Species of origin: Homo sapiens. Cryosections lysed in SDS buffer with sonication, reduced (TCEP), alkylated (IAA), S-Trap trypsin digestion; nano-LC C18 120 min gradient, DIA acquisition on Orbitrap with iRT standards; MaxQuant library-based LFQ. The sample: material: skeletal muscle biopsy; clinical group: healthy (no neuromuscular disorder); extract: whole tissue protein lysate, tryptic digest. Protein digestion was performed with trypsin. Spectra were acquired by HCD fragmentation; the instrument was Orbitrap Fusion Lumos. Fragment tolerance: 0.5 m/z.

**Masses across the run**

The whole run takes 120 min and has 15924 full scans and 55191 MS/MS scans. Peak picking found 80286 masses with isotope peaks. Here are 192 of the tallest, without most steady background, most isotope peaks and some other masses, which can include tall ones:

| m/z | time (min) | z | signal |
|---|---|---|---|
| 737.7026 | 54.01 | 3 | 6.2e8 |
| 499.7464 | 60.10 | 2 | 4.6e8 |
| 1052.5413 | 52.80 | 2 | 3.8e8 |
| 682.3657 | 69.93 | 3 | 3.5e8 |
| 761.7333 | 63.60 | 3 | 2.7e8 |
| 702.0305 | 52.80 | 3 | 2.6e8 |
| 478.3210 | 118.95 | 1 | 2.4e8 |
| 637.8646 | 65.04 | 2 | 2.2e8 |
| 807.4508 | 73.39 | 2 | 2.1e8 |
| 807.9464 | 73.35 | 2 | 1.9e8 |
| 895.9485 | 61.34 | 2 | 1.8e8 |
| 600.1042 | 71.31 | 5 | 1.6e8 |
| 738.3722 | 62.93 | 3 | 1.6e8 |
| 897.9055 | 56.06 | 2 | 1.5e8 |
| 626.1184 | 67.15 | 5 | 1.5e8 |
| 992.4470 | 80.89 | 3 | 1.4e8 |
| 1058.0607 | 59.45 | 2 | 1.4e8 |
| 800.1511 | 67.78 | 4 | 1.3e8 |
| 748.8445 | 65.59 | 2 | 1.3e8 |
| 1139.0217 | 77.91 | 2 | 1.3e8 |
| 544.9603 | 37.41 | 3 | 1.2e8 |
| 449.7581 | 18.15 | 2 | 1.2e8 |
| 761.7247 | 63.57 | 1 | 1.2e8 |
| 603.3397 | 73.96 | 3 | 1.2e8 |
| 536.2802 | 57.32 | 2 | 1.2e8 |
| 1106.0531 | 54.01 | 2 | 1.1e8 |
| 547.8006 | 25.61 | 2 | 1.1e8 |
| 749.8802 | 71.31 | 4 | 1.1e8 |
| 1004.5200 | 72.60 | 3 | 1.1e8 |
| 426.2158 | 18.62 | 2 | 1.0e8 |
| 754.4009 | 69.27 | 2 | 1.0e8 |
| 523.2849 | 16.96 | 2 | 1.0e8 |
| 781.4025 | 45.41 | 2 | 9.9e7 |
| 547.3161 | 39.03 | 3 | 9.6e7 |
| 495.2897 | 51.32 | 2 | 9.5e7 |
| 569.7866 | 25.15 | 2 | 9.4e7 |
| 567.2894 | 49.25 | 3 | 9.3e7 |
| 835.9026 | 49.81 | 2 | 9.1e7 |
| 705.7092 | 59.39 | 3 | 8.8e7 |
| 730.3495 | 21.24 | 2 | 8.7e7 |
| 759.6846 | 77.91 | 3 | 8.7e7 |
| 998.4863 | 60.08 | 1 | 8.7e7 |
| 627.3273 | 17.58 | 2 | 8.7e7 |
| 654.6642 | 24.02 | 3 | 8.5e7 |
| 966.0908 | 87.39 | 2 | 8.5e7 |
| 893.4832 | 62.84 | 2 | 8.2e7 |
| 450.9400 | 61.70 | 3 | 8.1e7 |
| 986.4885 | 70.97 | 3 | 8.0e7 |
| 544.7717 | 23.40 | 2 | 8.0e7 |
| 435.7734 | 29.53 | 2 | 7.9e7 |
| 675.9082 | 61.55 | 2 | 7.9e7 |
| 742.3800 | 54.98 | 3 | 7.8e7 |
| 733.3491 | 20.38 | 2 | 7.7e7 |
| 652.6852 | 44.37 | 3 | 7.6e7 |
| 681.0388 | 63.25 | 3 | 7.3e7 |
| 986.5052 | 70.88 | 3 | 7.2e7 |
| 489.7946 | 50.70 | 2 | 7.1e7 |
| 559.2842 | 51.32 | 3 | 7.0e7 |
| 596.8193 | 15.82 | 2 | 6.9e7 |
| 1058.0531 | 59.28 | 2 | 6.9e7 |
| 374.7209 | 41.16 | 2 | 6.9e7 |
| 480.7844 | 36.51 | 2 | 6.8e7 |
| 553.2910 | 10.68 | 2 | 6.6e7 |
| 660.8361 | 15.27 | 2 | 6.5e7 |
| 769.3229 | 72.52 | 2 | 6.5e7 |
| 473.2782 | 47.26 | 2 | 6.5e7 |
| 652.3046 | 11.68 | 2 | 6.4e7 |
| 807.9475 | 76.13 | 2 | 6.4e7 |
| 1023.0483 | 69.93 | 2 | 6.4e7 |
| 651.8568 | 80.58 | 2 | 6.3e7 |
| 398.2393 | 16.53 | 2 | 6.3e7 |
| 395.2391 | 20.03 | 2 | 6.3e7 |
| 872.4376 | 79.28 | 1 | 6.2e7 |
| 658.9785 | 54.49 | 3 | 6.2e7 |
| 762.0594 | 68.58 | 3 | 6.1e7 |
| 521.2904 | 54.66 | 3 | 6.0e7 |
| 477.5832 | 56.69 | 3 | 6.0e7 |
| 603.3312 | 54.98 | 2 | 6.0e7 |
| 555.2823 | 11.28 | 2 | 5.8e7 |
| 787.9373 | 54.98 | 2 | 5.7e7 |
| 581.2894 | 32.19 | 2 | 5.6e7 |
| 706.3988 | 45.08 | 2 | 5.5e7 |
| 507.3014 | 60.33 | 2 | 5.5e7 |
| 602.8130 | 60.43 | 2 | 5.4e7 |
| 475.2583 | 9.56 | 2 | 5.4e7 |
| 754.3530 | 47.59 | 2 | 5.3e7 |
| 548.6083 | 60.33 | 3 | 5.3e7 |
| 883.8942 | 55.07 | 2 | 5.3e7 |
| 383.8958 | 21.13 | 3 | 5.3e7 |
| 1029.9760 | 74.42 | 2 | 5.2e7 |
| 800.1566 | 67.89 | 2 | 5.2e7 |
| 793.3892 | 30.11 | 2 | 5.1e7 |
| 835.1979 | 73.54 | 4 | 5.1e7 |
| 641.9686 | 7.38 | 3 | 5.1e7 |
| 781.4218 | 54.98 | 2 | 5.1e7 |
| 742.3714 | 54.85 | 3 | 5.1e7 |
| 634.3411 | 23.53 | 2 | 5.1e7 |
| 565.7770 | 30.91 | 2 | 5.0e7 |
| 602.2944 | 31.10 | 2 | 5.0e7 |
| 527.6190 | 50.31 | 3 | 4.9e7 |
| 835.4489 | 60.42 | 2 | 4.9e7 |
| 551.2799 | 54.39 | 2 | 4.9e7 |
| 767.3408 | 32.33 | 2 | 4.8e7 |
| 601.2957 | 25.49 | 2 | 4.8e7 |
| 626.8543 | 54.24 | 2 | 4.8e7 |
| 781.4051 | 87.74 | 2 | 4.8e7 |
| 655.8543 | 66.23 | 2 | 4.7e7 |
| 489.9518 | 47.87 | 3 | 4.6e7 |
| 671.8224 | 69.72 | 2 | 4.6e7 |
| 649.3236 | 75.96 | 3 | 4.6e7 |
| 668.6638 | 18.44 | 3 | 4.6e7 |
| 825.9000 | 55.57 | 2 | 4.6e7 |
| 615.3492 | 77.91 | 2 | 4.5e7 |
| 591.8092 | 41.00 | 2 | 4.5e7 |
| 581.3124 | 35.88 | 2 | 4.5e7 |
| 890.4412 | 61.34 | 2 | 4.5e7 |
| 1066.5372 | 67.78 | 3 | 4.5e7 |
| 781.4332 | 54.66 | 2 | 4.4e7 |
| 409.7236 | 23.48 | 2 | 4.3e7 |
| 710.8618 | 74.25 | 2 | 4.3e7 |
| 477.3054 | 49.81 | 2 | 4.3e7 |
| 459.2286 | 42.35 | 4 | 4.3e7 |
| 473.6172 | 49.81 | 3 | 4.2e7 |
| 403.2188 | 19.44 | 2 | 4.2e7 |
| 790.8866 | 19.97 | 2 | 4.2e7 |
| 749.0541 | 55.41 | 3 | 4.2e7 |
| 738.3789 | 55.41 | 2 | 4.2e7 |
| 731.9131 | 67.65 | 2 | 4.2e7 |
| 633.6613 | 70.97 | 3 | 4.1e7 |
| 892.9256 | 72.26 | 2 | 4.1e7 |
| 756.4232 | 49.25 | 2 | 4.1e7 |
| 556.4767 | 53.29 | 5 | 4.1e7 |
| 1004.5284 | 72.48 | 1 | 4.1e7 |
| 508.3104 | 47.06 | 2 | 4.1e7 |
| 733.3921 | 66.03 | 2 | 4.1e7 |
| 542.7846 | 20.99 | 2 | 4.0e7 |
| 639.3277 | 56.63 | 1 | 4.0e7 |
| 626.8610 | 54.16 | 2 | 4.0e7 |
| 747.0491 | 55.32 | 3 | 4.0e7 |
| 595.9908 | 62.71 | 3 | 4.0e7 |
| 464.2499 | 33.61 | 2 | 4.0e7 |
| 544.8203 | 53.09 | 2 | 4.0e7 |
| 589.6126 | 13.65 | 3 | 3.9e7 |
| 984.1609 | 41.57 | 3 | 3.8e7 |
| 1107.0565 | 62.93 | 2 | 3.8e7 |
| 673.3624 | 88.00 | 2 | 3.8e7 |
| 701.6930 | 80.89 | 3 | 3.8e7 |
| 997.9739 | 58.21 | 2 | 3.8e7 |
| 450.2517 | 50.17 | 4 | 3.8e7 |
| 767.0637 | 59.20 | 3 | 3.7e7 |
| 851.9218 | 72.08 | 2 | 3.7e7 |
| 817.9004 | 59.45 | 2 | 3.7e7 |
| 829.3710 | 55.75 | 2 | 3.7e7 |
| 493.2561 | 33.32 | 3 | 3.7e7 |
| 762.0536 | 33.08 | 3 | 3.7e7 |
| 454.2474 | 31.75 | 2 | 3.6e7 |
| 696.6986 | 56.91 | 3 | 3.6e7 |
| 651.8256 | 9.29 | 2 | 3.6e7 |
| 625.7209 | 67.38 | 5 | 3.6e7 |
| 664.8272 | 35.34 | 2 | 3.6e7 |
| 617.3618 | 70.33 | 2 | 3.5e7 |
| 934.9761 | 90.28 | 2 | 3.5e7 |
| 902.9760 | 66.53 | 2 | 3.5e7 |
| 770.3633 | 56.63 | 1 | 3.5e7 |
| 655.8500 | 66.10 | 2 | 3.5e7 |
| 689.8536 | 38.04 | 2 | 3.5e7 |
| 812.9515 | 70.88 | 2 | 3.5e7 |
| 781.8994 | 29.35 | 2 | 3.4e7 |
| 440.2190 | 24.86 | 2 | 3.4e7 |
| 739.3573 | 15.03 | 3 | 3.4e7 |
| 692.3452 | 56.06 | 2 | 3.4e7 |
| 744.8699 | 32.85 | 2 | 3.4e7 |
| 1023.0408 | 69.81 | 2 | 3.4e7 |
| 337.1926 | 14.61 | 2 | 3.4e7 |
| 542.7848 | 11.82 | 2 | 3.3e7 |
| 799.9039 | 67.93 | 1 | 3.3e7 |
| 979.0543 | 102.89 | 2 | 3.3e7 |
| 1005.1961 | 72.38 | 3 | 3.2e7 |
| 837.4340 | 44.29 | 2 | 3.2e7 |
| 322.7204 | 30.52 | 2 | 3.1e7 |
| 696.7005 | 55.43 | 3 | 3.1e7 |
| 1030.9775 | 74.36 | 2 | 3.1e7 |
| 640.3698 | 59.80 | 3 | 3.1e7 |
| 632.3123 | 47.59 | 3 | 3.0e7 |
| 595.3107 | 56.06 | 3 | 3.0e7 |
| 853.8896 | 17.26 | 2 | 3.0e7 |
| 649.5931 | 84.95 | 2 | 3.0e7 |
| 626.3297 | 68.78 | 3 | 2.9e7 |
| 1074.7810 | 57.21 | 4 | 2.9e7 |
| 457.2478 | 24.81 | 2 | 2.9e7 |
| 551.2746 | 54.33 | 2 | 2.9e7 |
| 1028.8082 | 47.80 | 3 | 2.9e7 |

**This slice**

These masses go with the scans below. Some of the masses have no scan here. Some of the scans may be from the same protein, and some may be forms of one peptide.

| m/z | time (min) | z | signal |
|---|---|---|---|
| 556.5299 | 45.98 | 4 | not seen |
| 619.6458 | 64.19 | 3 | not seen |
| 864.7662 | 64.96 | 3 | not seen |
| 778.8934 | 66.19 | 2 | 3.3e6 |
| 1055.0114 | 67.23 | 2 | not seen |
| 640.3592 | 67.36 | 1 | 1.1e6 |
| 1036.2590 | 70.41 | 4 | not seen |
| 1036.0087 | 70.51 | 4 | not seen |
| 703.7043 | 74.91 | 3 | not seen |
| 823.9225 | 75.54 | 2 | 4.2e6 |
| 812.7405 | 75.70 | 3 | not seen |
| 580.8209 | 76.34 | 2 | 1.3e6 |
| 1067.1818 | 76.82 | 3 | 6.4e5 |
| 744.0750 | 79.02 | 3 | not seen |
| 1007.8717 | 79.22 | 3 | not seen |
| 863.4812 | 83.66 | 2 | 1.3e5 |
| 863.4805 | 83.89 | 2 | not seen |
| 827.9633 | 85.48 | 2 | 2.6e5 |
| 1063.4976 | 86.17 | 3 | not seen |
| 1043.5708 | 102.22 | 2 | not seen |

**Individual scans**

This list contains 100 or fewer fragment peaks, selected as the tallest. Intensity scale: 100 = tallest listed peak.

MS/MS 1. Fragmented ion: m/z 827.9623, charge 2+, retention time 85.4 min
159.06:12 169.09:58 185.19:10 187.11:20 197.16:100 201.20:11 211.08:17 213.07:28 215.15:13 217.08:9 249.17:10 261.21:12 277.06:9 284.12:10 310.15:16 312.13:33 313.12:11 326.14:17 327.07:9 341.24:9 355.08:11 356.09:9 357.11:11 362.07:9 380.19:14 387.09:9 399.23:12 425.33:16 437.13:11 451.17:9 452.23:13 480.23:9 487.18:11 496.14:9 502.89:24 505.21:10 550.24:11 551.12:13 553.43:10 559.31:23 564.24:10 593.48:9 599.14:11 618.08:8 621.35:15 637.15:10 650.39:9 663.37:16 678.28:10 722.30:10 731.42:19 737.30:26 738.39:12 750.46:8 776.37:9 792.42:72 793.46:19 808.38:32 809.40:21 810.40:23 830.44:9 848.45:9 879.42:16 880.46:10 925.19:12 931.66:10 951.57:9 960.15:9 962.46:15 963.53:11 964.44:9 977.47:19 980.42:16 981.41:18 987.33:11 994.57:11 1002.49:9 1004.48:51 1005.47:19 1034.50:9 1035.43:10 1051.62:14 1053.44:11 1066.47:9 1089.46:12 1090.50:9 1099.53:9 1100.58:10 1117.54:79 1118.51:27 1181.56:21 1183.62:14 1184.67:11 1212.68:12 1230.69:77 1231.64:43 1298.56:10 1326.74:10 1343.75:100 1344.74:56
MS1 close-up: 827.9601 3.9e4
Fragment annotation: 215.15 y2, 312.13 y3, 425.33 y4, 977.47 y9, 1034.50 y10, 437.13 b4, 550.24 b5, 621.35 b6, 678.28 b7, 792.42 b8, 1004.48 b10, 1117.54 b11, 1230.69 b12, 1343.75 b13, 197.16 y2-H2O, 1099.53 b11-H2O, 1212.68 b12-H2O, 1326.74 b13-NH3, 650.39 a7, 793.46 b8 M+1, 1005.47 b10 M+1, 1118.51 b11 M+1, 1231.64 b12 M+1, 1344.74 b13 M+1
Possible sequences:
* HIADLAGNPDLILPVP [99%]
Source protein: Beta-enolase (ENO3, P13929)

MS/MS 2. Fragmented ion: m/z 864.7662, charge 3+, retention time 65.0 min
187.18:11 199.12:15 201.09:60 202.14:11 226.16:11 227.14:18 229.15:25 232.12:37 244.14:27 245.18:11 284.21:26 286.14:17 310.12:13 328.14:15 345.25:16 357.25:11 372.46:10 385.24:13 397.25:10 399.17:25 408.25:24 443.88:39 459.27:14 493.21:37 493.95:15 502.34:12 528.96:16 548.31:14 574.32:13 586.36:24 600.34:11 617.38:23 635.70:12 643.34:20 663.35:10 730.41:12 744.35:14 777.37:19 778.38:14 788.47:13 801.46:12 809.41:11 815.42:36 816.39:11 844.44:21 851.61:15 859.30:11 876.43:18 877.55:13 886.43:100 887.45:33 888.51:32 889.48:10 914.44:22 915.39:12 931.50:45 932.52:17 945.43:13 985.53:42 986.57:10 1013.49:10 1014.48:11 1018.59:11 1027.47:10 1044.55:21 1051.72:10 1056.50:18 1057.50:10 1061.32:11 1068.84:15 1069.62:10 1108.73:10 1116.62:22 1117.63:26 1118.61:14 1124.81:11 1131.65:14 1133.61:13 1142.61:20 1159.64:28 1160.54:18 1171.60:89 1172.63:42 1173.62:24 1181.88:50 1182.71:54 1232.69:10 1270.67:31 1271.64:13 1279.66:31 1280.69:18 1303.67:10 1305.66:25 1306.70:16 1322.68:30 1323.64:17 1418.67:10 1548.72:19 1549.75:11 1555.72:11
Fragment annotation: 232.12 y2, 345.25 y3, 502.34 y4, 617.38 y5, 730.41 y6, 844.44 y7, 931.50 y8, 1044.55 y9, 1159.64 y10, 1322.68 y11, 643.34 b7, 744.35 b8, 815.42 b9, 408.25 b9 2+, 886.43 b10, 443.88 b10 2+, 985.53 b11, 493.21 b11 2+, 1056.50 b12, 528.96 b12 2+, 1171.60 b13, 586.36 b13 2+, 1270.67 b14, 1548.72 b16, 1124.81 b22 2+, 600.34 y5-NH3, 1142.61 y10-NH3, 1305.66 y11-NH3, 816.39 b9 M+1, 887.45 b10 M+1, 932.52 y8 M+1, 986.57 b11 M+1, 1057.50 b12 M+1, 1160.54 y10 M+1, 1172.63 b13 M+1, 1271.64 b14 M+1, 1306.70 y11-NH3 M+1, 1323.64 y11 M+1, 1549.75 b16 M+1
Possible sequences:
* RGTGGVDTAAVADVYDISNIDR[Deamidated]IGR [90%]
Source protein: Creatine kinase S-type, mitochondrial (CKMT2, P17540)

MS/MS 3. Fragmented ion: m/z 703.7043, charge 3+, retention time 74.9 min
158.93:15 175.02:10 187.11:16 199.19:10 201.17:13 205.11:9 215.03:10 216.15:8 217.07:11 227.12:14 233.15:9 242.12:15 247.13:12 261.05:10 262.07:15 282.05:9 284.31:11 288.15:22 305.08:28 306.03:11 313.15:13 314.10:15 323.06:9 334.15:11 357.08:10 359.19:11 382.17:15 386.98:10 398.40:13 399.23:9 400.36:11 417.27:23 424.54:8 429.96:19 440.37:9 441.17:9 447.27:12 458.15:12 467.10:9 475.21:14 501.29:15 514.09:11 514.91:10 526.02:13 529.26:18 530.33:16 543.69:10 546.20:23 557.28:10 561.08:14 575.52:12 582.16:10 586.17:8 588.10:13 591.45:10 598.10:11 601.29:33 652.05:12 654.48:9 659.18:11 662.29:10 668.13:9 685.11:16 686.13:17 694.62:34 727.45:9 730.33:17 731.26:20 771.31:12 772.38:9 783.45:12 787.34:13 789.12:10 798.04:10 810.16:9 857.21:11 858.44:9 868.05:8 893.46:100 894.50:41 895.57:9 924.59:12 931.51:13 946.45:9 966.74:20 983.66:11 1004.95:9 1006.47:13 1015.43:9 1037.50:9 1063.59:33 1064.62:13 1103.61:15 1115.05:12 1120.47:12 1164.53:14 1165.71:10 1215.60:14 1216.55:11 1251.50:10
Fragment annotation: 175.02 y1, 288.15 y2, 417.27 y3, 530.33 y4, 601.29 y5, 893.46 y7, 1006.47 y8, 1063.59 y9, 1164.53 y10, 305.08 b2, 546.20 b5, 787.34 b8, 529.26 b5-NH3, 447.27 b4 or y7 2+, 730.33 y6 or b7, 894.50 y7 M+1, 1064.62 y9 M+1, 1165.71 y10 M+1
Possible sequences:
* FR[Deamidated]AAVPSGASTGIYEALELR [90%]
Source protein: Beta-enolase (ENO3, P13929) (or a close relative)

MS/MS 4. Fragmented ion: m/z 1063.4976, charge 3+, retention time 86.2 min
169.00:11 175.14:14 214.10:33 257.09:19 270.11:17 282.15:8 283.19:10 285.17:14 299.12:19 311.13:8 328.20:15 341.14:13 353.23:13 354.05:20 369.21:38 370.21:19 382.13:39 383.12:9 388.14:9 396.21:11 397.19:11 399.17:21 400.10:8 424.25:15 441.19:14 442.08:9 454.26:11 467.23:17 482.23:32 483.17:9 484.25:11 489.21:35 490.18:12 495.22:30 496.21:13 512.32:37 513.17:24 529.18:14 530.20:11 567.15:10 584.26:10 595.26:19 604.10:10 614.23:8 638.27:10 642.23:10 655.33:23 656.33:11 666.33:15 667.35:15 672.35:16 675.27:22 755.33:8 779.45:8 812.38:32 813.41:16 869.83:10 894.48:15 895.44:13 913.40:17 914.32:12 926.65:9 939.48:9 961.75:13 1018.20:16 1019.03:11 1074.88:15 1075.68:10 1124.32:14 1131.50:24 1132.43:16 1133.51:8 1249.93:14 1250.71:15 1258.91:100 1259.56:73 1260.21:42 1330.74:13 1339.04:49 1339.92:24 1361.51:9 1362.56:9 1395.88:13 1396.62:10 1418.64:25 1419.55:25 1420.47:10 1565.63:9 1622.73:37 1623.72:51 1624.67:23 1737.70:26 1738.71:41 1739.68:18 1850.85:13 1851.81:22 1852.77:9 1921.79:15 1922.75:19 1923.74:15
Fragment annotation: 175.14 y1, 489.21 y4, 675.27 y6, 812.38 y7, 913.40 y8, 1131.50 y10, 1361.51 y12, 1418.64 y13, 1565.63 y14, 1737.70 y16, 869.83 y16 2+, 1850.85 y17, 1921.79 y18, 961.75 y18 2+, 1018.20 y19 2+, 1124.32 y21 2+, 1258.91 y24 2+, 1339.04 y25 2+, 214.10 b3, 285.17 b4, 399.17 b5, 512.32 b6, 672.35 b7, 382.13 b5-NH3, 495.22 b6-NH3, 484.25 a6, 1622.73 y15 or b17, 383.12 b5-NH3 M+1, 400.10 b5 M+1, 490.18 y4 M+1, 496.21 b6-NH3 M+1, 813.41 y7 M+1, 914.32 y8 M+1, 1132.43 y10 M+1, 1362.56 y12 M+1, 1419.55 y13 M+1, 1922.75 y18 M+1
Possible sequences:
* AAAANLC[Carbamidomethyl]PGDVILAIDGFGTESMTHADAQDR picked at isotope +1 [30%]
Source protein: PDZ and LIM domain protein 3 (PDLIM3, Q53GG5), if the peptide is right

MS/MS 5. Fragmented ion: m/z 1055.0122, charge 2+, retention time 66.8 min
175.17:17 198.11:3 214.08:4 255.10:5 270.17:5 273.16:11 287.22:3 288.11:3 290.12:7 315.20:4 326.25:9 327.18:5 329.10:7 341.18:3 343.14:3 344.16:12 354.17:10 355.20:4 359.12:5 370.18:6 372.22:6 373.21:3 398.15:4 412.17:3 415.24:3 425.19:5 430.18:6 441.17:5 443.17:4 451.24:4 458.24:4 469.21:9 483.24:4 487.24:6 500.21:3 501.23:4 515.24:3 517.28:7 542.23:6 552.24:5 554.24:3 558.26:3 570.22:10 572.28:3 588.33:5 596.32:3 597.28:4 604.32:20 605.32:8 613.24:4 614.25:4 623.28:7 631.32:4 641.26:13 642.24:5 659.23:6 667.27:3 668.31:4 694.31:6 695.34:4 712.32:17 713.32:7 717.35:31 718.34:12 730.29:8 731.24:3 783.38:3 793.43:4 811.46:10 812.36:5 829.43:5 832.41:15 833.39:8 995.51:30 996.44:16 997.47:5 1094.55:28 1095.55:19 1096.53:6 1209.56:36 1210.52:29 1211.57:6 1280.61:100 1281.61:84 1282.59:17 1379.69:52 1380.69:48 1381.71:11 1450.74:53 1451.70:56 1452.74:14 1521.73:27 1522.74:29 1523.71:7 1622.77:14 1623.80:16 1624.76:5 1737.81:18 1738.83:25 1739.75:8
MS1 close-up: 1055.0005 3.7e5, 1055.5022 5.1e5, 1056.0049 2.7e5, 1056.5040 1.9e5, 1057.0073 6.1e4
Fragment annotation: 175.17 y1, 290.12 y2, 517.28 y4, 604.32 y5, 717.35 y6, 832.41 y7, 995.51 y8, 1094.55 y9, 1209.56 y10, 1280.61 y11, 1379.69 y12, 1450.74 y13, 1521.73 y14, 1622.77 y15, 1737.81 y16, 273.16 b4, 372.22 b5, 487.24 b6, 588.33 b7, 659.23 b8, 730.29 b9, 829.43 b10, 500.21 y4-NH3, 198.11 b3-H2O, 255.10 b4-H2O, 354.17 b5-H2O, 469.21 b6-H2O, 570.22 b7-H2O, 641.26 b8-H2O, 712.32 b9-H2O, 811.46 b10-H2O, 344.16 a5, 631.32 a8, 718.34 y6 M+1, 731.24 b9 M+1, 812.36 b10-H2O M+1, 833.39 y7 M+1, 996.44 y8 M+1, 1095.55 y9 M+1, 1210.52 y10 M+1, 1281.61 y11 M+1, 1380.69 y12 M+1, 1451.70 y13 M+1, 1522.74 y14 M+1, 1623.80 y15 M+1
Possible sequences:
* GTGGVDTAAVADVYDISNIDR [99%]
Source protein: Creatine kinase S-type, mitochondrial (CKMT2, P17540)

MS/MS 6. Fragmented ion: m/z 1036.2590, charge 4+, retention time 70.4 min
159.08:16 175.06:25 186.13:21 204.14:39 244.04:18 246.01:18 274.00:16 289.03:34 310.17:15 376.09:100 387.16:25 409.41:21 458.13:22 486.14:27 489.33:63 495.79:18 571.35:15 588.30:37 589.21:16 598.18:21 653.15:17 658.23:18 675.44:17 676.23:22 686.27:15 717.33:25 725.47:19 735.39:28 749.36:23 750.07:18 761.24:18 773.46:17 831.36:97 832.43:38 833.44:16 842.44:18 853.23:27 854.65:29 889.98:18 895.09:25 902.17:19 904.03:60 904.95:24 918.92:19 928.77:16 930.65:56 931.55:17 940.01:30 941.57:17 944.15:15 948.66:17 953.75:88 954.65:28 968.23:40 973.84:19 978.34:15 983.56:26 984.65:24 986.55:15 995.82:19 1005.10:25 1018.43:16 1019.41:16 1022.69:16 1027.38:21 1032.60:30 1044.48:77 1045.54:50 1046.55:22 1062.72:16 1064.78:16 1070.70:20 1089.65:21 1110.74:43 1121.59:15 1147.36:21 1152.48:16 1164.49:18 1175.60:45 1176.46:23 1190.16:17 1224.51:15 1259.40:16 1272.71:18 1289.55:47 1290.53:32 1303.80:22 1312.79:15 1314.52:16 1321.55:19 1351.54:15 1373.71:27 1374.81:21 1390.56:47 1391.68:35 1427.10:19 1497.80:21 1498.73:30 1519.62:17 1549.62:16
Fragment annotation: 175.06 y1, 289.03 y2, 376.09 y3, 489.33 y4, 588.30 y5, 717.33 y6, 831.36 y7, 1044.48 y9, 1175.60 y10, 1289.55 y11, 1390.56 y12, 387.16 b4, 486.14 b5, 686.27 b7, 749.36 b14 2+, 854.65 b16 2+, 904.03 b17 2+, 953.75 b18 2+, 1110.74 b20 2+, 1427.10 b27 2+, 458.13 a5, 658.23 a7, 159.08 imm. W, 589.21 y5 M+1, 832.43 y7 M+1, 1045.54 y9 M+1, 1176.46 y10 M+1, 1290.53 y11 M+1, 1391.68 y12 M+1
Possible sequences:
* AADEVAEGKLNDHFPLVVWQTGSGTQTNMNVNEVISNR picked at isotope +1 [85%]
Source protein: Fumarate hydratase, mitochondrial (FH, P07954)

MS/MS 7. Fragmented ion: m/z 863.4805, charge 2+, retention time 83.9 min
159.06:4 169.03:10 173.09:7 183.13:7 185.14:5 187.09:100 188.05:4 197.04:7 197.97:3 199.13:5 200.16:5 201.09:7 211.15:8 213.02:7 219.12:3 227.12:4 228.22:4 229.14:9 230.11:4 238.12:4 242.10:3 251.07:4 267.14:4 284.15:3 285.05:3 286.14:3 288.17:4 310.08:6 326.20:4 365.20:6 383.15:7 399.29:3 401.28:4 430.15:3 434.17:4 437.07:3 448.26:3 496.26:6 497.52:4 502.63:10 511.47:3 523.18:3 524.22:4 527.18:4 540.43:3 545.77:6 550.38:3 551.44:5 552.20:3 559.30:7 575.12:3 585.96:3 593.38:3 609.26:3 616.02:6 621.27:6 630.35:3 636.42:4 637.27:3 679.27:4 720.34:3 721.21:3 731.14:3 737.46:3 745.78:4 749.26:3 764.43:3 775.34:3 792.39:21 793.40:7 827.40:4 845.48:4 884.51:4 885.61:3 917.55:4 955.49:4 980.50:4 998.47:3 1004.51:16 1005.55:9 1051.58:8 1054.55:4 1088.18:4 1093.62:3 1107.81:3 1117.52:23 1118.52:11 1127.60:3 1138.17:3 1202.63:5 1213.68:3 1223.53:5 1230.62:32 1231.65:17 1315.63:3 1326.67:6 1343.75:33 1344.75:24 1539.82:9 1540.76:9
Against scan 1, the neutral mass is about 71.04 Da heavier. Recurring here: that scan's b6, b8, b10, b11, b12 and b13. Moved by the same mass: scan 1's y2 to 286.14 (y3 here), y3 to 383.15 (y4 here), y4 to 496.26 (y5 here).
Fragment annotation: 187.09 y2, 286.14 y3, 383.15 y4, 496.26 y5, 251.07 b2, 621.27 b6, 792.39 b8, 1004.51 b10, 502.63 b10 2+, 1117.52 b11, 1230.62 b12, 1343.75 b13, 1539.82 b15, 169.03 y2-H2O, 365.20 y4-H2O, 775.34 b8-NH3, 1213.68 b12-NH3, 1326.67 b13-NH3, 593.38 a6, 764.43 a8, 1202.63 a12, 793.40 b8 M+1, 1005.55 b10 M+1, 1118.52 b11 M+1, 1231.65 b12 M+1, 1344.75 b13 M+1, 1540.76 b15 M+1
Possible sequences:
* HIADLAGNPDLILPVPA [99%]
Source protein: Beta-enolase (ENO3, P13929)

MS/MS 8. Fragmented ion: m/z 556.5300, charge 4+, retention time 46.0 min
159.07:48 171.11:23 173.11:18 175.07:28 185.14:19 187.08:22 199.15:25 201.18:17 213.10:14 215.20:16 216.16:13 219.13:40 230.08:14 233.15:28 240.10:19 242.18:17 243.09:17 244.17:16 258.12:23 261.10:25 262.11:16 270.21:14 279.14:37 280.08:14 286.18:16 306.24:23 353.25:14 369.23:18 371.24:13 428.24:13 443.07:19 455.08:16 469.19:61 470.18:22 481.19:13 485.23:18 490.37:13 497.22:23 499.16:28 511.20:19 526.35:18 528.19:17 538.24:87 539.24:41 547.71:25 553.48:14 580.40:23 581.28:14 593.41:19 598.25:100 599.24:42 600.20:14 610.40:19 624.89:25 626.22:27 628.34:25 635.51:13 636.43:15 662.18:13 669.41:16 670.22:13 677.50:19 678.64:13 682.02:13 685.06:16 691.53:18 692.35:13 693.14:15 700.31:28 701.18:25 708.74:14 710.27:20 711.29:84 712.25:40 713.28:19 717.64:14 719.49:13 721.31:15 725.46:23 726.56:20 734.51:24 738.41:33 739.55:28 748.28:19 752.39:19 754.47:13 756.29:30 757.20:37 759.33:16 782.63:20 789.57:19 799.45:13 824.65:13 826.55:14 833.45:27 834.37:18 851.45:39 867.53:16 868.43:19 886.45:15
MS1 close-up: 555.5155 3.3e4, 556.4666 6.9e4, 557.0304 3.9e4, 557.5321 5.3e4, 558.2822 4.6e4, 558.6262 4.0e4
Fragment annotation: 175.07 y1, 469.19 y3, 598.25 y4, 711.29 y5, 734.51 y11 2+, 258.12 b2, 628.34 b5, 756.29 b6, 700.31 b11 2+, 757.20 b12 2+, 240.10 b2-H2O, 497.22 b4-H2O, 230.08 a2, 470.18 y3 M+1, 599.24 y4 M+1, 712.25 y5 M+1
Possible sequences:
* EKEQLQEEKQELLEYMR [99%]
Source protein: Calcium-binding and coiled-coil domain-containing protein 1 (CALCOCO1, Q9P1Z2)

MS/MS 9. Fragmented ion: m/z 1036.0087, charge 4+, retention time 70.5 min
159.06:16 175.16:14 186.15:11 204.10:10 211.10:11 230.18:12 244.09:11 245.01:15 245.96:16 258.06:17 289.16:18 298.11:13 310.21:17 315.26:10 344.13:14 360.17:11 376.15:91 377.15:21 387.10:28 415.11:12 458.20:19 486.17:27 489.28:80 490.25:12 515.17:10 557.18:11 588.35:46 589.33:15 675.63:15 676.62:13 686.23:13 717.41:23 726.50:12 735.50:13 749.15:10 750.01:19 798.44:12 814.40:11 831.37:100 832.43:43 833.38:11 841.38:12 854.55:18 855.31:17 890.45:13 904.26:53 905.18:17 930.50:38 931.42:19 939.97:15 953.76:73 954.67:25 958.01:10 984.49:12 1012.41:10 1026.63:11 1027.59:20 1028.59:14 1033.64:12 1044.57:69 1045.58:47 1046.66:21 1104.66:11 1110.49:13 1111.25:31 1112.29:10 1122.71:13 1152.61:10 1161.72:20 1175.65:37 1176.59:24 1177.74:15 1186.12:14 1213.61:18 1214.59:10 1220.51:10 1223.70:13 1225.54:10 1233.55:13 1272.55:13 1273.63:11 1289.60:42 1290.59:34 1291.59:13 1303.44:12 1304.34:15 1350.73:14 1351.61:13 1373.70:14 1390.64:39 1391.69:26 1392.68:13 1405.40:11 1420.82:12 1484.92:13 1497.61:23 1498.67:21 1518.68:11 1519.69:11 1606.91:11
Fragment annotation: 175.16 y1, 289.16 y2, 376.15 y3, 489.28 y4, 588.35 y5, 717.41 y6, 831.37 y7, 930.50 y8, 1044.57 y9, 1175.65 y10, 1289.60 y11, 1390.64 y12, 1518.68 y13, 258.06 b3, 387.10 b4, 486.17 b5, 557.18 b6, 686.23 b7, 984.49 b10, 1213.61 b12, 1350.73 b13, 1497.61 b14, 854.55 b16 2+, 904.26 b17 2+, 953.76 b18 2+, 1110.49 b20 2+, 1233.55 b23 2+, 814.40 y7-NH3, 1272.55 y11-NH3, 230.18 a3, 458.20 a5, 159.06 imm. W, 377.15 y3 M+1, 490.25 y4 M+1, 589.33 y5 M+1, 832.43 y7 M+1, 931.42 y8 M+1, 1045.58 y9 M+1, 1176.59 y10 M+1, 1214.59 b12 M+1, 1273.63 y11-NH3 M+1, 1290.59 y11 M+1, 1351.61 b13 M+1, 1391.69 y12 M+1, 1498.67 b14 M+1, 1519.69 y13 M+1
Possible sequences:
* AADEVAEGKLNDHFPLVVWQTGSGTQTNMNVNEVISNR [99%]
Source protein: Fumarate hydratase, mitochondrial (FH, P07954)

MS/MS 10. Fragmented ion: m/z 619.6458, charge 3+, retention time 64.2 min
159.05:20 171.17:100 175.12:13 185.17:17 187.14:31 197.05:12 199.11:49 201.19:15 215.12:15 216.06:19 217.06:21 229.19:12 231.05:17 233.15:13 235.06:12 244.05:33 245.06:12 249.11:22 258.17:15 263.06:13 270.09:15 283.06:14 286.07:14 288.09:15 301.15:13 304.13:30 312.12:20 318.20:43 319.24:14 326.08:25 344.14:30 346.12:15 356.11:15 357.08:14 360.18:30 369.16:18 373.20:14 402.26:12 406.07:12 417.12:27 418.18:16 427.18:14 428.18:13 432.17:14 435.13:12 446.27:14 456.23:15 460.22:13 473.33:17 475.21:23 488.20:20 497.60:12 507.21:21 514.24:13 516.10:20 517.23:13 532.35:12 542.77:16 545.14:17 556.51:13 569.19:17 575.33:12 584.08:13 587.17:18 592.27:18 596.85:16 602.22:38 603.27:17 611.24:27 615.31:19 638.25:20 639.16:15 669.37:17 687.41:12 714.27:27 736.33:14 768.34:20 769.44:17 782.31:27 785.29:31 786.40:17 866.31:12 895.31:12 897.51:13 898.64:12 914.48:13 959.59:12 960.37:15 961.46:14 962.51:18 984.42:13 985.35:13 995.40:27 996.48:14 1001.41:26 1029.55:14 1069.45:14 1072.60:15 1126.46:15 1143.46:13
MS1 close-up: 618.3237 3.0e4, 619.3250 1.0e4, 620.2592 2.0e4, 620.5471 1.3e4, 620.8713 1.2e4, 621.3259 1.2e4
Fragment annotation: 318.20 y3, 475.21 y4, 638.25 y5, 785.29 y6, 914.48 y7, 1001.41 y8, 1143.46 y10, 199.11 b2, 312.12 b3, 369.16 b4, 615.31 b6, 714.27 b7, 768.34 y6-NH3, 171.17 a2, 786.40 y6 M+1
Possible sequences:
* VVIGMDVAASEFYR[Deamidated]NGK [90%]
Source protein: Beta-enolase (ENO3, P13929)

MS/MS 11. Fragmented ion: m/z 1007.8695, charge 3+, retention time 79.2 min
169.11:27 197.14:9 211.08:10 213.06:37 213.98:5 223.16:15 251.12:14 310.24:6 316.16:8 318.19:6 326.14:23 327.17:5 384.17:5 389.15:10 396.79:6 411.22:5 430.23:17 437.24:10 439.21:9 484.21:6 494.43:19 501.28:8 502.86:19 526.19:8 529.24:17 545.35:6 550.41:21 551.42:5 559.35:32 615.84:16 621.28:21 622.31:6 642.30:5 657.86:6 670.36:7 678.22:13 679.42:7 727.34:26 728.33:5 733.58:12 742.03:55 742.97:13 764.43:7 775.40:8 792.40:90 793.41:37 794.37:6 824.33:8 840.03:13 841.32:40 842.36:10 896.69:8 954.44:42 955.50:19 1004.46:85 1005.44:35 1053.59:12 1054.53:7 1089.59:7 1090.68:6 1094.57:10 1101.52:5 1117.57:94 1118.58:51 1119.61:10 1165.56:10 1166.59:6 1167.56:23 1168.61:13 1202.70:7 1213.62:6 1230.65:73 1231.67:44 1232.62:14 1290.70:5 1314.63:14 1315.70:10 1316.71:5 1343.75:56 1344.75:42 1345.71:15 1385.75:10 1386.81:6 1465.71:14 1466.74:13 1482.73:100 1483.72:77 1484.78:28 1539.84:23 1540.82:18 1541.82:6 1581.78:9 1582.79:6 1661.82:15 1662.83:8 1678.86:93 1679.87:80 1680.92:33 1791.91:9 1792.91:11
Compared with scan 7, the neutral mass is about 1295.64 Da heavier. Recurring here: scan 7's b6, b8, b10, b10 2+, b11, b12, b13 and b15. Shifted by that mass: scan 7's y2 to 1482.73 (y15 here), y3 to 1581.78 (y16 here), y4 to 1678.86 (y17 here), y5 to 1791.91 (y18 here).
Fragment annotation: 318.19 y3, 389.15 y4, 526.19 y5, 670.36 y7, 727.34 y8, 841.32 y9, 954.44 y10, 1053.59 y11, 1167.56 y12, 1314.63 y13, 657.86 y13 2+, 1385.75 y14, 1482.73 y15, 742.03 y15 2+, 1581.78 y16, 1678.86 y17, 840.03 y17 2+, 1791.91 y18, 896.69 y18 2+, 251.12 b2, 437.24 b4, 621.28 b6, 678.22 b7, 792.40 b8, 396.79 b8 2+, 1004.46 b10, 502.86 b10 2+, 1117.57 b11, 559.35 b11 2+, 1230.65 b12, 615.84 b12 2+, 1343.75 b13, 1539.84 b15, 824.33 y9-NH3, 1465.71 y15-NH3, 1661.82 y17-NH3, 775.40 b8-NH3, 1213.62 b12-NH3, 223.16 a2, 764.43 a8, 1089.59 a11, 1202.70 a12, 550.41 b5 or b11-H2O 2+, 622.31 b6 M+1, 679.42 b7 M+1, 728.33 y8 M+1, 793.41 b8 M+1, 842.36 y9 M+1, 955.50 y10 M+1, 1005.44 b10 M+1, 1054.53 y11 M+1, 1118.58 b11 M+1, 1168.61 y12 M+1, 1231.67 b12 M+1, 1315.70 y13 M+1, 1344.75 b13 M+1, 1386.81 y14 M+1, 1466.74 y15-NH3 M+1, 1483.72 y15 M+1, 1540.82 b15 M+1, 1582.79 y16 M+1, 1662.83 y17-NH3 M+1, 1679.87 y17 M+1, 1792.91 y18 M+1
Possible sequences:
* HIADLAGNPDLILPVPAFNVINGGSHAGNK [99%]
Source protein: Beta-enolase (ENO3, P13929)

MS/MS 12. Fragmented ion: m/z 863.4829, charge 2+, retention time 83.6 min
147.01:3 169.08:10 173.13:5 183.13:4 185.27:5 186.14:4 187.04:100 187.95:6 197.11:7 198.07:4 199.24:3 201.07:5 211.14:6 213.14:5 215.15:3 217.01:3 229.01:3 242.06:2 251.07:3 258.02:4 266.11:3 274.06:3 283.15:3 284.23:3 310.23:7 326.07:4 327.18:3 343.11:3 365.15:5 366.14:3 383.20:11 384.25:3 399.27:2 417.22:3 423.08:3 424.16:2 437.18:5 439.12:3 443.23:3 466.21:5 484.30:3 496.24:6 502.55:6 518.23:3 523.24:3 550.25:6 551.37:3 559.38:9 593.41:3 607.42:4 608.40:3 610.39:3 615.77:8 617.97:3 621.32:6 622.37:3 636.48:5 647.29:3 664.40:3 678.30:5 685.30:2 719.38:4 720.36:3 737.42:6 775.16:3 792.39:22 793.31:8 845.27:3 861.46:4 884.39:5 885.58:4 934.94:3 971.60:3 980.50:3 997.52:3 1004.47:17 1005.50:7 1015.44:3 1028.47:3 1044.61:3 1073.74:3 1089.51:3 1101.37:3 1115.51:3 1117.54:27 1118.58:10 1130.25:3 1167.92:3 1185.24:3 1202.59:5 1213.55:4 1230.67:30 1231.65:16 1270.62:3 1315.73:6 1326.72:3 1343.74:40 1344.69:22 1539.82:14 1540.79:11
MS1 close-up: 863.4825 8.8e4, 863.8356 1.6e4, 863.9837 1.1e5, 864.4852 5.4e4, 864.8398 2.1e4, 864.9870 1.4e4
The same precursor as scan 7 and at about the same time. Recurring here: scan 7's b10, b11, b12, b13, b15, y2, y4 and y5.
Fragment annotation: 187.04 y2, 383.20 y4, 496.24 y5, 251.07 b2, 437.18 b4, 550.25 b5, 621.32 b6, 678.30 b7, 792.39 b8, 1004.47 b10, 1117.54 b11, 559.38 b11 2+, 1230.67 b12, 1343.74 b13, 1539.82 b15, 169.08 y2-H2O, 365.15 y4-H2O, 1213.55 b12-NH3, 1326.72 b13-NH3, 593.41 a6, 861.46 a9, 1089.51 a11, 1202.59 a12, 1315.73 a13, 384.25 y4 M+1, 622.37 b6 M+1, 793.31 b8 M+1, 1005.50 b10 M+1, 1118.58 b11 M+1, 1231.65 b12 M+1, 1344.69 b13 M+1, 1540.79 b15 M+1
Possible sequences:
* HIADLAGNPDLILPVPA [99%]
Source protein: Beta-enolase (ENO3, P13929)

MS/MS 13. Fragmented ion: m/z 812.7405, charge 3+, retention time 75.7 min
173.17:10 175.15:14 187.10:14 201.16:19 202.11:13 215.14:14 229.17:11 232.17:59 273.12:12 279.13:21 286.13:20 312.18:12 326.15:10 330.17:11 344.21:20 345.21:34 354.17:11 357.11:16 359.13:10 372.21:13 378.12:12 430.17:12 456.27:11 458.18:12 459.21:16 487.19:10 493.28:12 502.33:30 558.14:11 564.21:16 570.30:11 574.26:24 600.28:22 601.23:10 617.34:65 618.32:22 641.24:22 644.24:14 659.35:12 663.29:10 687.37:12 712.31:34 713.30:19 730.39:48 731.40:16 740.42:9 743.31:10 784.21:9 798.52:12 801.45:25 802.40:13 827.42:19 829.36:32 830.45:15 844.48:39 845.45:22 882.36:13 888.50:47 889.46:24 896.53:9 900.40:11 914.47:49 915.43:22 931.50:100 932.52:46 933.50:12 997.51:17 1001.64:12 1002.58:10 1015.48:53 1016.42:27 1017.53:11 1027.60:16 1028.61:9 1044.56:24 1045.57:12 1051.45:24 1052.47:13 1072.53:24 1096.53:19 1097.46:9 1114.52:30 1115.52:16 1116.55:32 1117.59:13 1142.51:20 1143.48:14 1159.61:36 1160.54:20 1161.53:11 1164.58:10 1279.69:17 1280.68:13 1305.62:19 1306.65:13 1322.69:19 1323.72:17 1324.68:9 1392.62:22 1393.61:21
Compared with scan 2, this peptide measures about 156.08 Da lighter. The peaks in common include that scan's y4, y5, y6, y7, y8, y9, y10 and y11. Moved by the same mass: that scan's b7 to 487.19 (b6 here), b9 to 659.35 (b8 here), b11 to 829.36 (b10 here), b12 to 900.40 (b11 here), b13 to 1015.48 (b12 here).
Fragment annotation: 175.15 y1, 232.17 y2, 345.21 y3, 502.33 y4, 617.34 y5, 730.39 y6, 844.48 y7, 931.50 y8, 1044.56 y9, 1159.61 y10, 1322.69 y11, 273.12 b4, 372.21 b5, 487.19 b6, 659.35 b8, 829.36 b10, 900.40 b11, 1015.48 b12, 1114.52 b13, 1392.62 b15, 215.14 y2-NH3, 600.28 y5-NH3, 827.42 y7-NH3, 914.47 y8-NH3, 1027.60 y9-NH3, 1305.62 y11-NH3, 354.17 b5-H2O, 570.30 b7-H2O, 641.24 b8-H2O, 712.31 b9-H2O, 997.51 b12-H2O, 1096.53 b13-H2O, 344.21 a5, 459.21 a6, 801.45 a10, 601.23 y5-NH3 M+1, 618.32 y5 M+1, 713.30 b9-H2O M+1, 731.40 y6 M+1, 830.45 b10 M+1, 845.45 y7 M+1, 915.43 y8-NH3 M+1, 932.52 y8 M+1, 1016.42 b12 M+1, 1028.61 y9-NH3 M+1, 1045.57 y9 M+1, 1097.46 b13-H2O M+1, 1115.52 b13 M+1, 1160.54 y10 M+1, 1306.65 y11-NH3 M+1, 1323.72 y11 M+1, 1393.61 b15 M+1
Possible sequences:
* GTGGVDTAAVADVYDISNIDR[Deamidated]IGR [90%]
Source protein: Creatine kinase S-type, mitochondrial (CKMT2, P17540)

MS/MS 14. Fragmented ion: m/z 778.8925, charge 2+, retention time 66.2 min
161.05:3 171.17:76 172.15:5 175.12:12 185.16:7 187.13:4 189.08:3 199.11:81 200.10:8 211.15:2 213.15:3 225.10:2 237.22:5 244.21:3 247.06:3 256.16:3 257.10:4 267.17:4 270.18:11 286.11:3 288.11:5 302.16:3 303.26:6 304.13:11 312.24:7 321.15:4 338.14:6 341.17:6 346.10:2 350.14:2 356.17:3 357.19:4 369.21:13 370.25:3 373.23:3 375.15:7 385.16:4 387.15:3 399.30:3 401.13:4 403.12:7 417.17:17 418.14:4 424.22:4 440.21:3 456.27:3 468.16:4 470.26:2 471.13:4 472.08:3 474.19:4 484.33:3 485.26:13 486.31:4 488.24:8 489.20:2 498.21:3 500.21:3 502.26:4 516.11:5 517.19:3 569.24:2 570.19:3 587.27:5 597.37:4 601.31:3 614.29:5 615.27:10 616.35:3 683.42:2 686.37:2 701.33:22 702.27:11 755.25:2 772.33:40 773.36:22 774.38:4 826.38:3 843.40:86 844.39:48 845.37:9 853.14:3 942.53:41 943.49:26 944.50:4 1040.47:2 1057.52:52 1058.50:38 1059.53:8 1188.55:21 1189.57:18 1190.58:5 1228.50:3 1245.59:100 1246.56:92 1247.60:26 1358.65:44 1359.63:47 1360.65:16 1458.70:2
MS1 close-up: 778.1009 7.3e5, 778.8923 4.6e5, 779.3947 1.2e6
Relative to scan 10, this peptide measures about 300.15 Da lighter. Recurring here: scan 10's b2, b3, b4 and b6. Moved by the same mass: that scan's y4 to 175.12 (y1 here), y5 to 338.14 (y2 here), y6 to 485.26 (y3 here), y7 to 614.29 (y4 here), y8 to 701.33 (y5 here).
Fragment annotation: 175.12 y1, 338.14 y2, 485.26 y3, 614.29 y4, 701.33 y5, 772.33 y6, 843.40 y7, 942.53 y8, 1057.52 y9, 1188.55 y10, 1245.59 y11, 1358.65 y12, 199.11 b2, 312.24 b3, 369.21 b4, 500.21 b5, 615.27 b6, 321.15 y2-NH3, 826.38 y7-NH3, 1040.47 y9-NH3, 1228.50 y11-NH3, 171.17 a2, 341.17 a4, 587.27 a6, 686.37 a7, 370.25 b4 M+1, 486.31 y3 M+1, 616.35 b6 M+1, 702.27 y5 M+1, 773.36 y6 M+1, 844.39 y7 M+1, 1058.50 y9 M+1, 1189.57 y10 M+1, 1246.56 y11 M+1, 1359.63 y12 M+1
Possible sequences:
* VVIGMDVAASEFYR [99%]
Source protein: Beta-enolase (ENO3, P13929)

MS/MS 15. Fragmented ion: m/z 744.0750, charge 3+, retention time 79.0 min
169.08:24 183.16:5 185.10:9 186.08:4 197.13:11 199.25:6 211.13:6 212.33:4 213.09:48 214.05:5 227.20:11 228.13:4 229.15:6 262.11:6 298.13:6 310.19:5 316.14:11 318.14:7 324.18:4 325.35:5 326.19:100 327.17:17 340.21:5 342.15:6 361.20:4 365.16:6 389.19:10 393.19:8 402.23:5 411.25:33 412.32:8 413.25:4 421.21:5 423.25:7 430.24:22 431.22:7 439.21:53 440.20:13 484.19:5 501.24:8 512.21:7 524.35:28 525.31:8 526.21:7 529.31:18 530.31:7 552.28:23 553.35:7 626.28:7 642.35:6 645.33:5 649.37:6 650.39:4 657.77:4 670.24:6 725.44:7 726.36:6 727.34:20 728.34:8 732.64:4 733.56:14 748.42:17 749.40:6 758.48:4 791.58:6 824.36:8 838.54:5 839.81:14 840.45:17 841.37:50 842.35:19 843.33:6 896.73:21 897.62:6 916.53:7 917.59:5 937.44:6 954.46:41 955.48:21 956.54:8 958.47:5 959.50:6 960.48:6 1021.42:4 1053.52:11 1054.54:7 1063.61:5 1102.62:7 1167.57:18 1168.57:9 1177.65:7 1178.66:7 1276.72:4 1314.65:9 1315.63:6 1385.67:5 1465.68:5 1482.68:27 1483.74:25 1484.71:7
Against scan 11, this peptide measures about 791.38 Da lighter. Shared peaks include that scan's y11, y12, y13, y13 2+, y14, y15, y17 2+ and y18 2+. Shifted by that mass: scan 11's b10 to 213.09 (b2 here), b11 to 326.19 (b3 here), b12 to 439.21 (b4 here), b13 to 552.28 (b5 here), b15 to 748.42 (b7 here).
Fragment annotation: 318.14 y3, 389.19 y4, 670.24 y7, 727.34 y8, 841.37 y9, 954.46 y10, 1053.52 y11, 1167.57 y12, 1314.65 y13, 657.77 y13 2+, 1385.67 y14, 1482.68 y15, 791.58 y16 2+, 839.81 y17 2+, 896.73 y18 2+, 213.09 b2, 326.19 b3, 439.21 b4, 552.28 b5, 649.37 b6, 748.42 b7, 916.53 b9, 1063.61 b10, 1177.65 b11, 1276.72 b12, 824.36 y9-NH3, 937.44 y10-NH3, 1465.68 y15-NH3, 185.10 a2, 298.13 a3, 411.25 a4, 524.35 a5, 440.20 b4 M+1, 553.35 b5 M+1, 728.34 y8 M+1, 749.40 b7 M+1, 842.35 y9 M+1, 917.59 b9 M+1, 955.48 y10 M+1, 1054.54 y11 M+1, 1168.57 y12 M+1, 1315.63 y13 M+1, 1483.74 y15 M+1
Possible sequences:
* PDLILPVPAFNVINGGSHAGNK [99%]
Source protein: Beta-enolase (ENO3, P13929)

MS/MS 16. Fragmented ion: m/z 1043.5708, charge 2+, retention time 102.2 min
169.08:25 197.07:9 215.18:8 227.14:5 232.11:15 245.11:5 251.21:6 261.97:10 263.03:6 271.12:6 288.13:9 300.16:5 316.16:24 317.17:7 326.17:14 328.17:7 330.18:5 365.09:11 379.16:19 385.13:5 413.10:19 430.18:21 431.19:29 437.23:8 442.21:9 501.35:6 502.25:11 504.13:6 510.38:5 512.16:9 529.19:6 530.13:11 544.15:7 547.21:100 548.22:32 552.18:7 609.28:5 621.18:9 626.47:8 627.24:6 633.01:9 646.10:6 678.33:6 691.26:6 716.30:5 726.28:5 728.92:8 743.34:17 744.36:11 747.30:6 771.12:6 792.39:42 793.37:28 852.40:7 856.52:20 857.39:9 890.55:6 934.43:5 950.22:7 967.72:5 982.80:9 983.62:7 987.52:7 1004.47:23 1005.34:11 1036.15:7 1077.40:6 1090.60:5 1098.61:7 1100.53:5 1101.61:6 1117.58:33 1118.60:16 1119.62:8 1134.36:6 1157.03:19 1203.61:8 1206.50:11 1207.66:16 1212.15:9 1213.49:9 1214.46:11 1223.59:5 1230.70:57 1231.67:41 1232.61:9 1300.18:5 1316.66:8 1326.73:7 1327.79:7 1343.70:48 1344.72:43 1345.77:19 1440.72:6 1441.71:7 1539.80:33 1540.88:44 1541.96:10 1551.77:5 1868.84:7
Compared with scan 12, this peptide measures about 360.18 Da heavier. Recurring here: scan 12's b6, b7, b8, b10, b11, b12, b13 and b15. Shifted by that mass: that scan's y2 to 547.21 (y5 here), y4 to 743.34 (y7 here), y5 to 856.52 (y8 here).
Fragment annotation: 232.11 y2, 379.16 y3, 547.21 y5, 743.34 y7, 856.52 y8, 251.21 b2, 437.23 b4, 621.18 b6, 678.33 b7, 792.39 b8, 1004.47 b10, 1117.58 b11, 1230.70 b12, 1343.70 b13, 1440.72 b14, 1539.80 b15, 215.18 y2-NH3, 529.19 y5-H2O, 726.28 y7-NH3, 987.52 b10-NH3, 1100.53 b11-NH3, 1326.73 b13-NH3, 548.22 y5 M+1, 793.37 b8 M+1, 857.39 y8 M+1, 1005.34 b10 M+1, 1118.60 b11 M+1, 1231.67 b12 M+1, 1327.79 b13-NH3 M+1, 1344.72 b13 M+1, 1441.71 b14 M+1
Possible sequences:
* HIADLAGNPDLILPVPAFNV [99%]
Source protein: Beta-enolase (ENO3, P13929)

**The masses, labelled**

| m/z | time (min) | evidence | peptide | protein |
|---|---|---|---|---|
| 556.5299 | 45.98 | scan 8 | EKEQLQEEKQELLEYMR | CALCOCO1 |
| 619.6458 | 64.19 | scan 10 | VVIGMDVAASEFYR[Deamidated]NGK | ENO3 |
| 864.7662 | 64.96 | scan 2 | RGTGGVDTAAVADVYDISNIDR[Deamidated]IGR | CKMT2 |
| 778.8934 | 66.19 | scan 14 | VVIGMDVAASEFYR | ENO3 |
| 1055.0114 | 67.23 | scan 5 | GTGGVDTAAVADVYDISNIDR | CKMT2 |
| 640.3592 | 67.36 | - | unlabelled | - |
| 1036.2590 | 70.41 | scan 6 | AADEVAEGKLNDHFPLVVWQTGSGTQTNMNVNEVISNR picked at isotope +1 | FH |
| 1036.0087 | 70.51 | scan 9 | AADEVAEGKLNDHFPLVVWQTGSGTQTNMNVNEVISNR | FH |
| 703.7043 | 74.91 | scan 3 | FR[Deamidated]AAVPSGASTGIYEALELR | ENO3 (or a close relative) |
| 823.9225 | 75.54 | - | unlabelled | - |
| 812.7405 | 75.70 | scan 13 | GTGGVDTAAVADVYDISNIDR[Deamidated]IGR | CKMT2 |
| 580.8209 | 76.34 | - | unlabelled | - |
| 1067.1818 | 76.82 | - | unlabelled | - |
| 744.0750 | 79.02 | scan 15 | PDLILPVPAFNVINGGSHAGNK | ENO3 |
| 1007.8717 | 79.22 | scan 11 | HIADLAGNPDLILPVPAFNVINGGSHAGNK | ENO3 |
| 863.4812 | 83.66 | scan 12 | HIADLAGNPDLILPVPA | ENO3 |
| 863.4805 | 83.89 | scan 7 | HIADLAGNPDLILPVPA | ENO3 |
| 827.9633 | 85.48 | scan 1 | HIADLAGNPDLILPVP | ENO3 |
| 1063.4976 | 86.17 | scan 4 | AAAANLC[Carbamidomethyl]PGDVILAIDGFGTESMTHADAQDR picked at isotope +1 (only a guess) | PDLIM3, if the peptide is right |
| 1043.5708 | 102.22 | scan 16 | HIADLAGNPDLILPVPAFNV | ENO3 |

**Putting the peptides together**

- Scans 1, 3, 7, 10, 11, 12, 14, 15 and 16: 8 peptides of Beta-enolase (ENO3, P13929). These scans cover residues 31-50, 133-162 and 240-256 of its 434 residues. 1 of the peptides could also come from a close relative.
- Scans 2, 5 and 13: 3 peptides of Creatine kinase S-type, mitochondrial (CKMT2, P17540). These scans cover residues 354-378 of its 419 residues.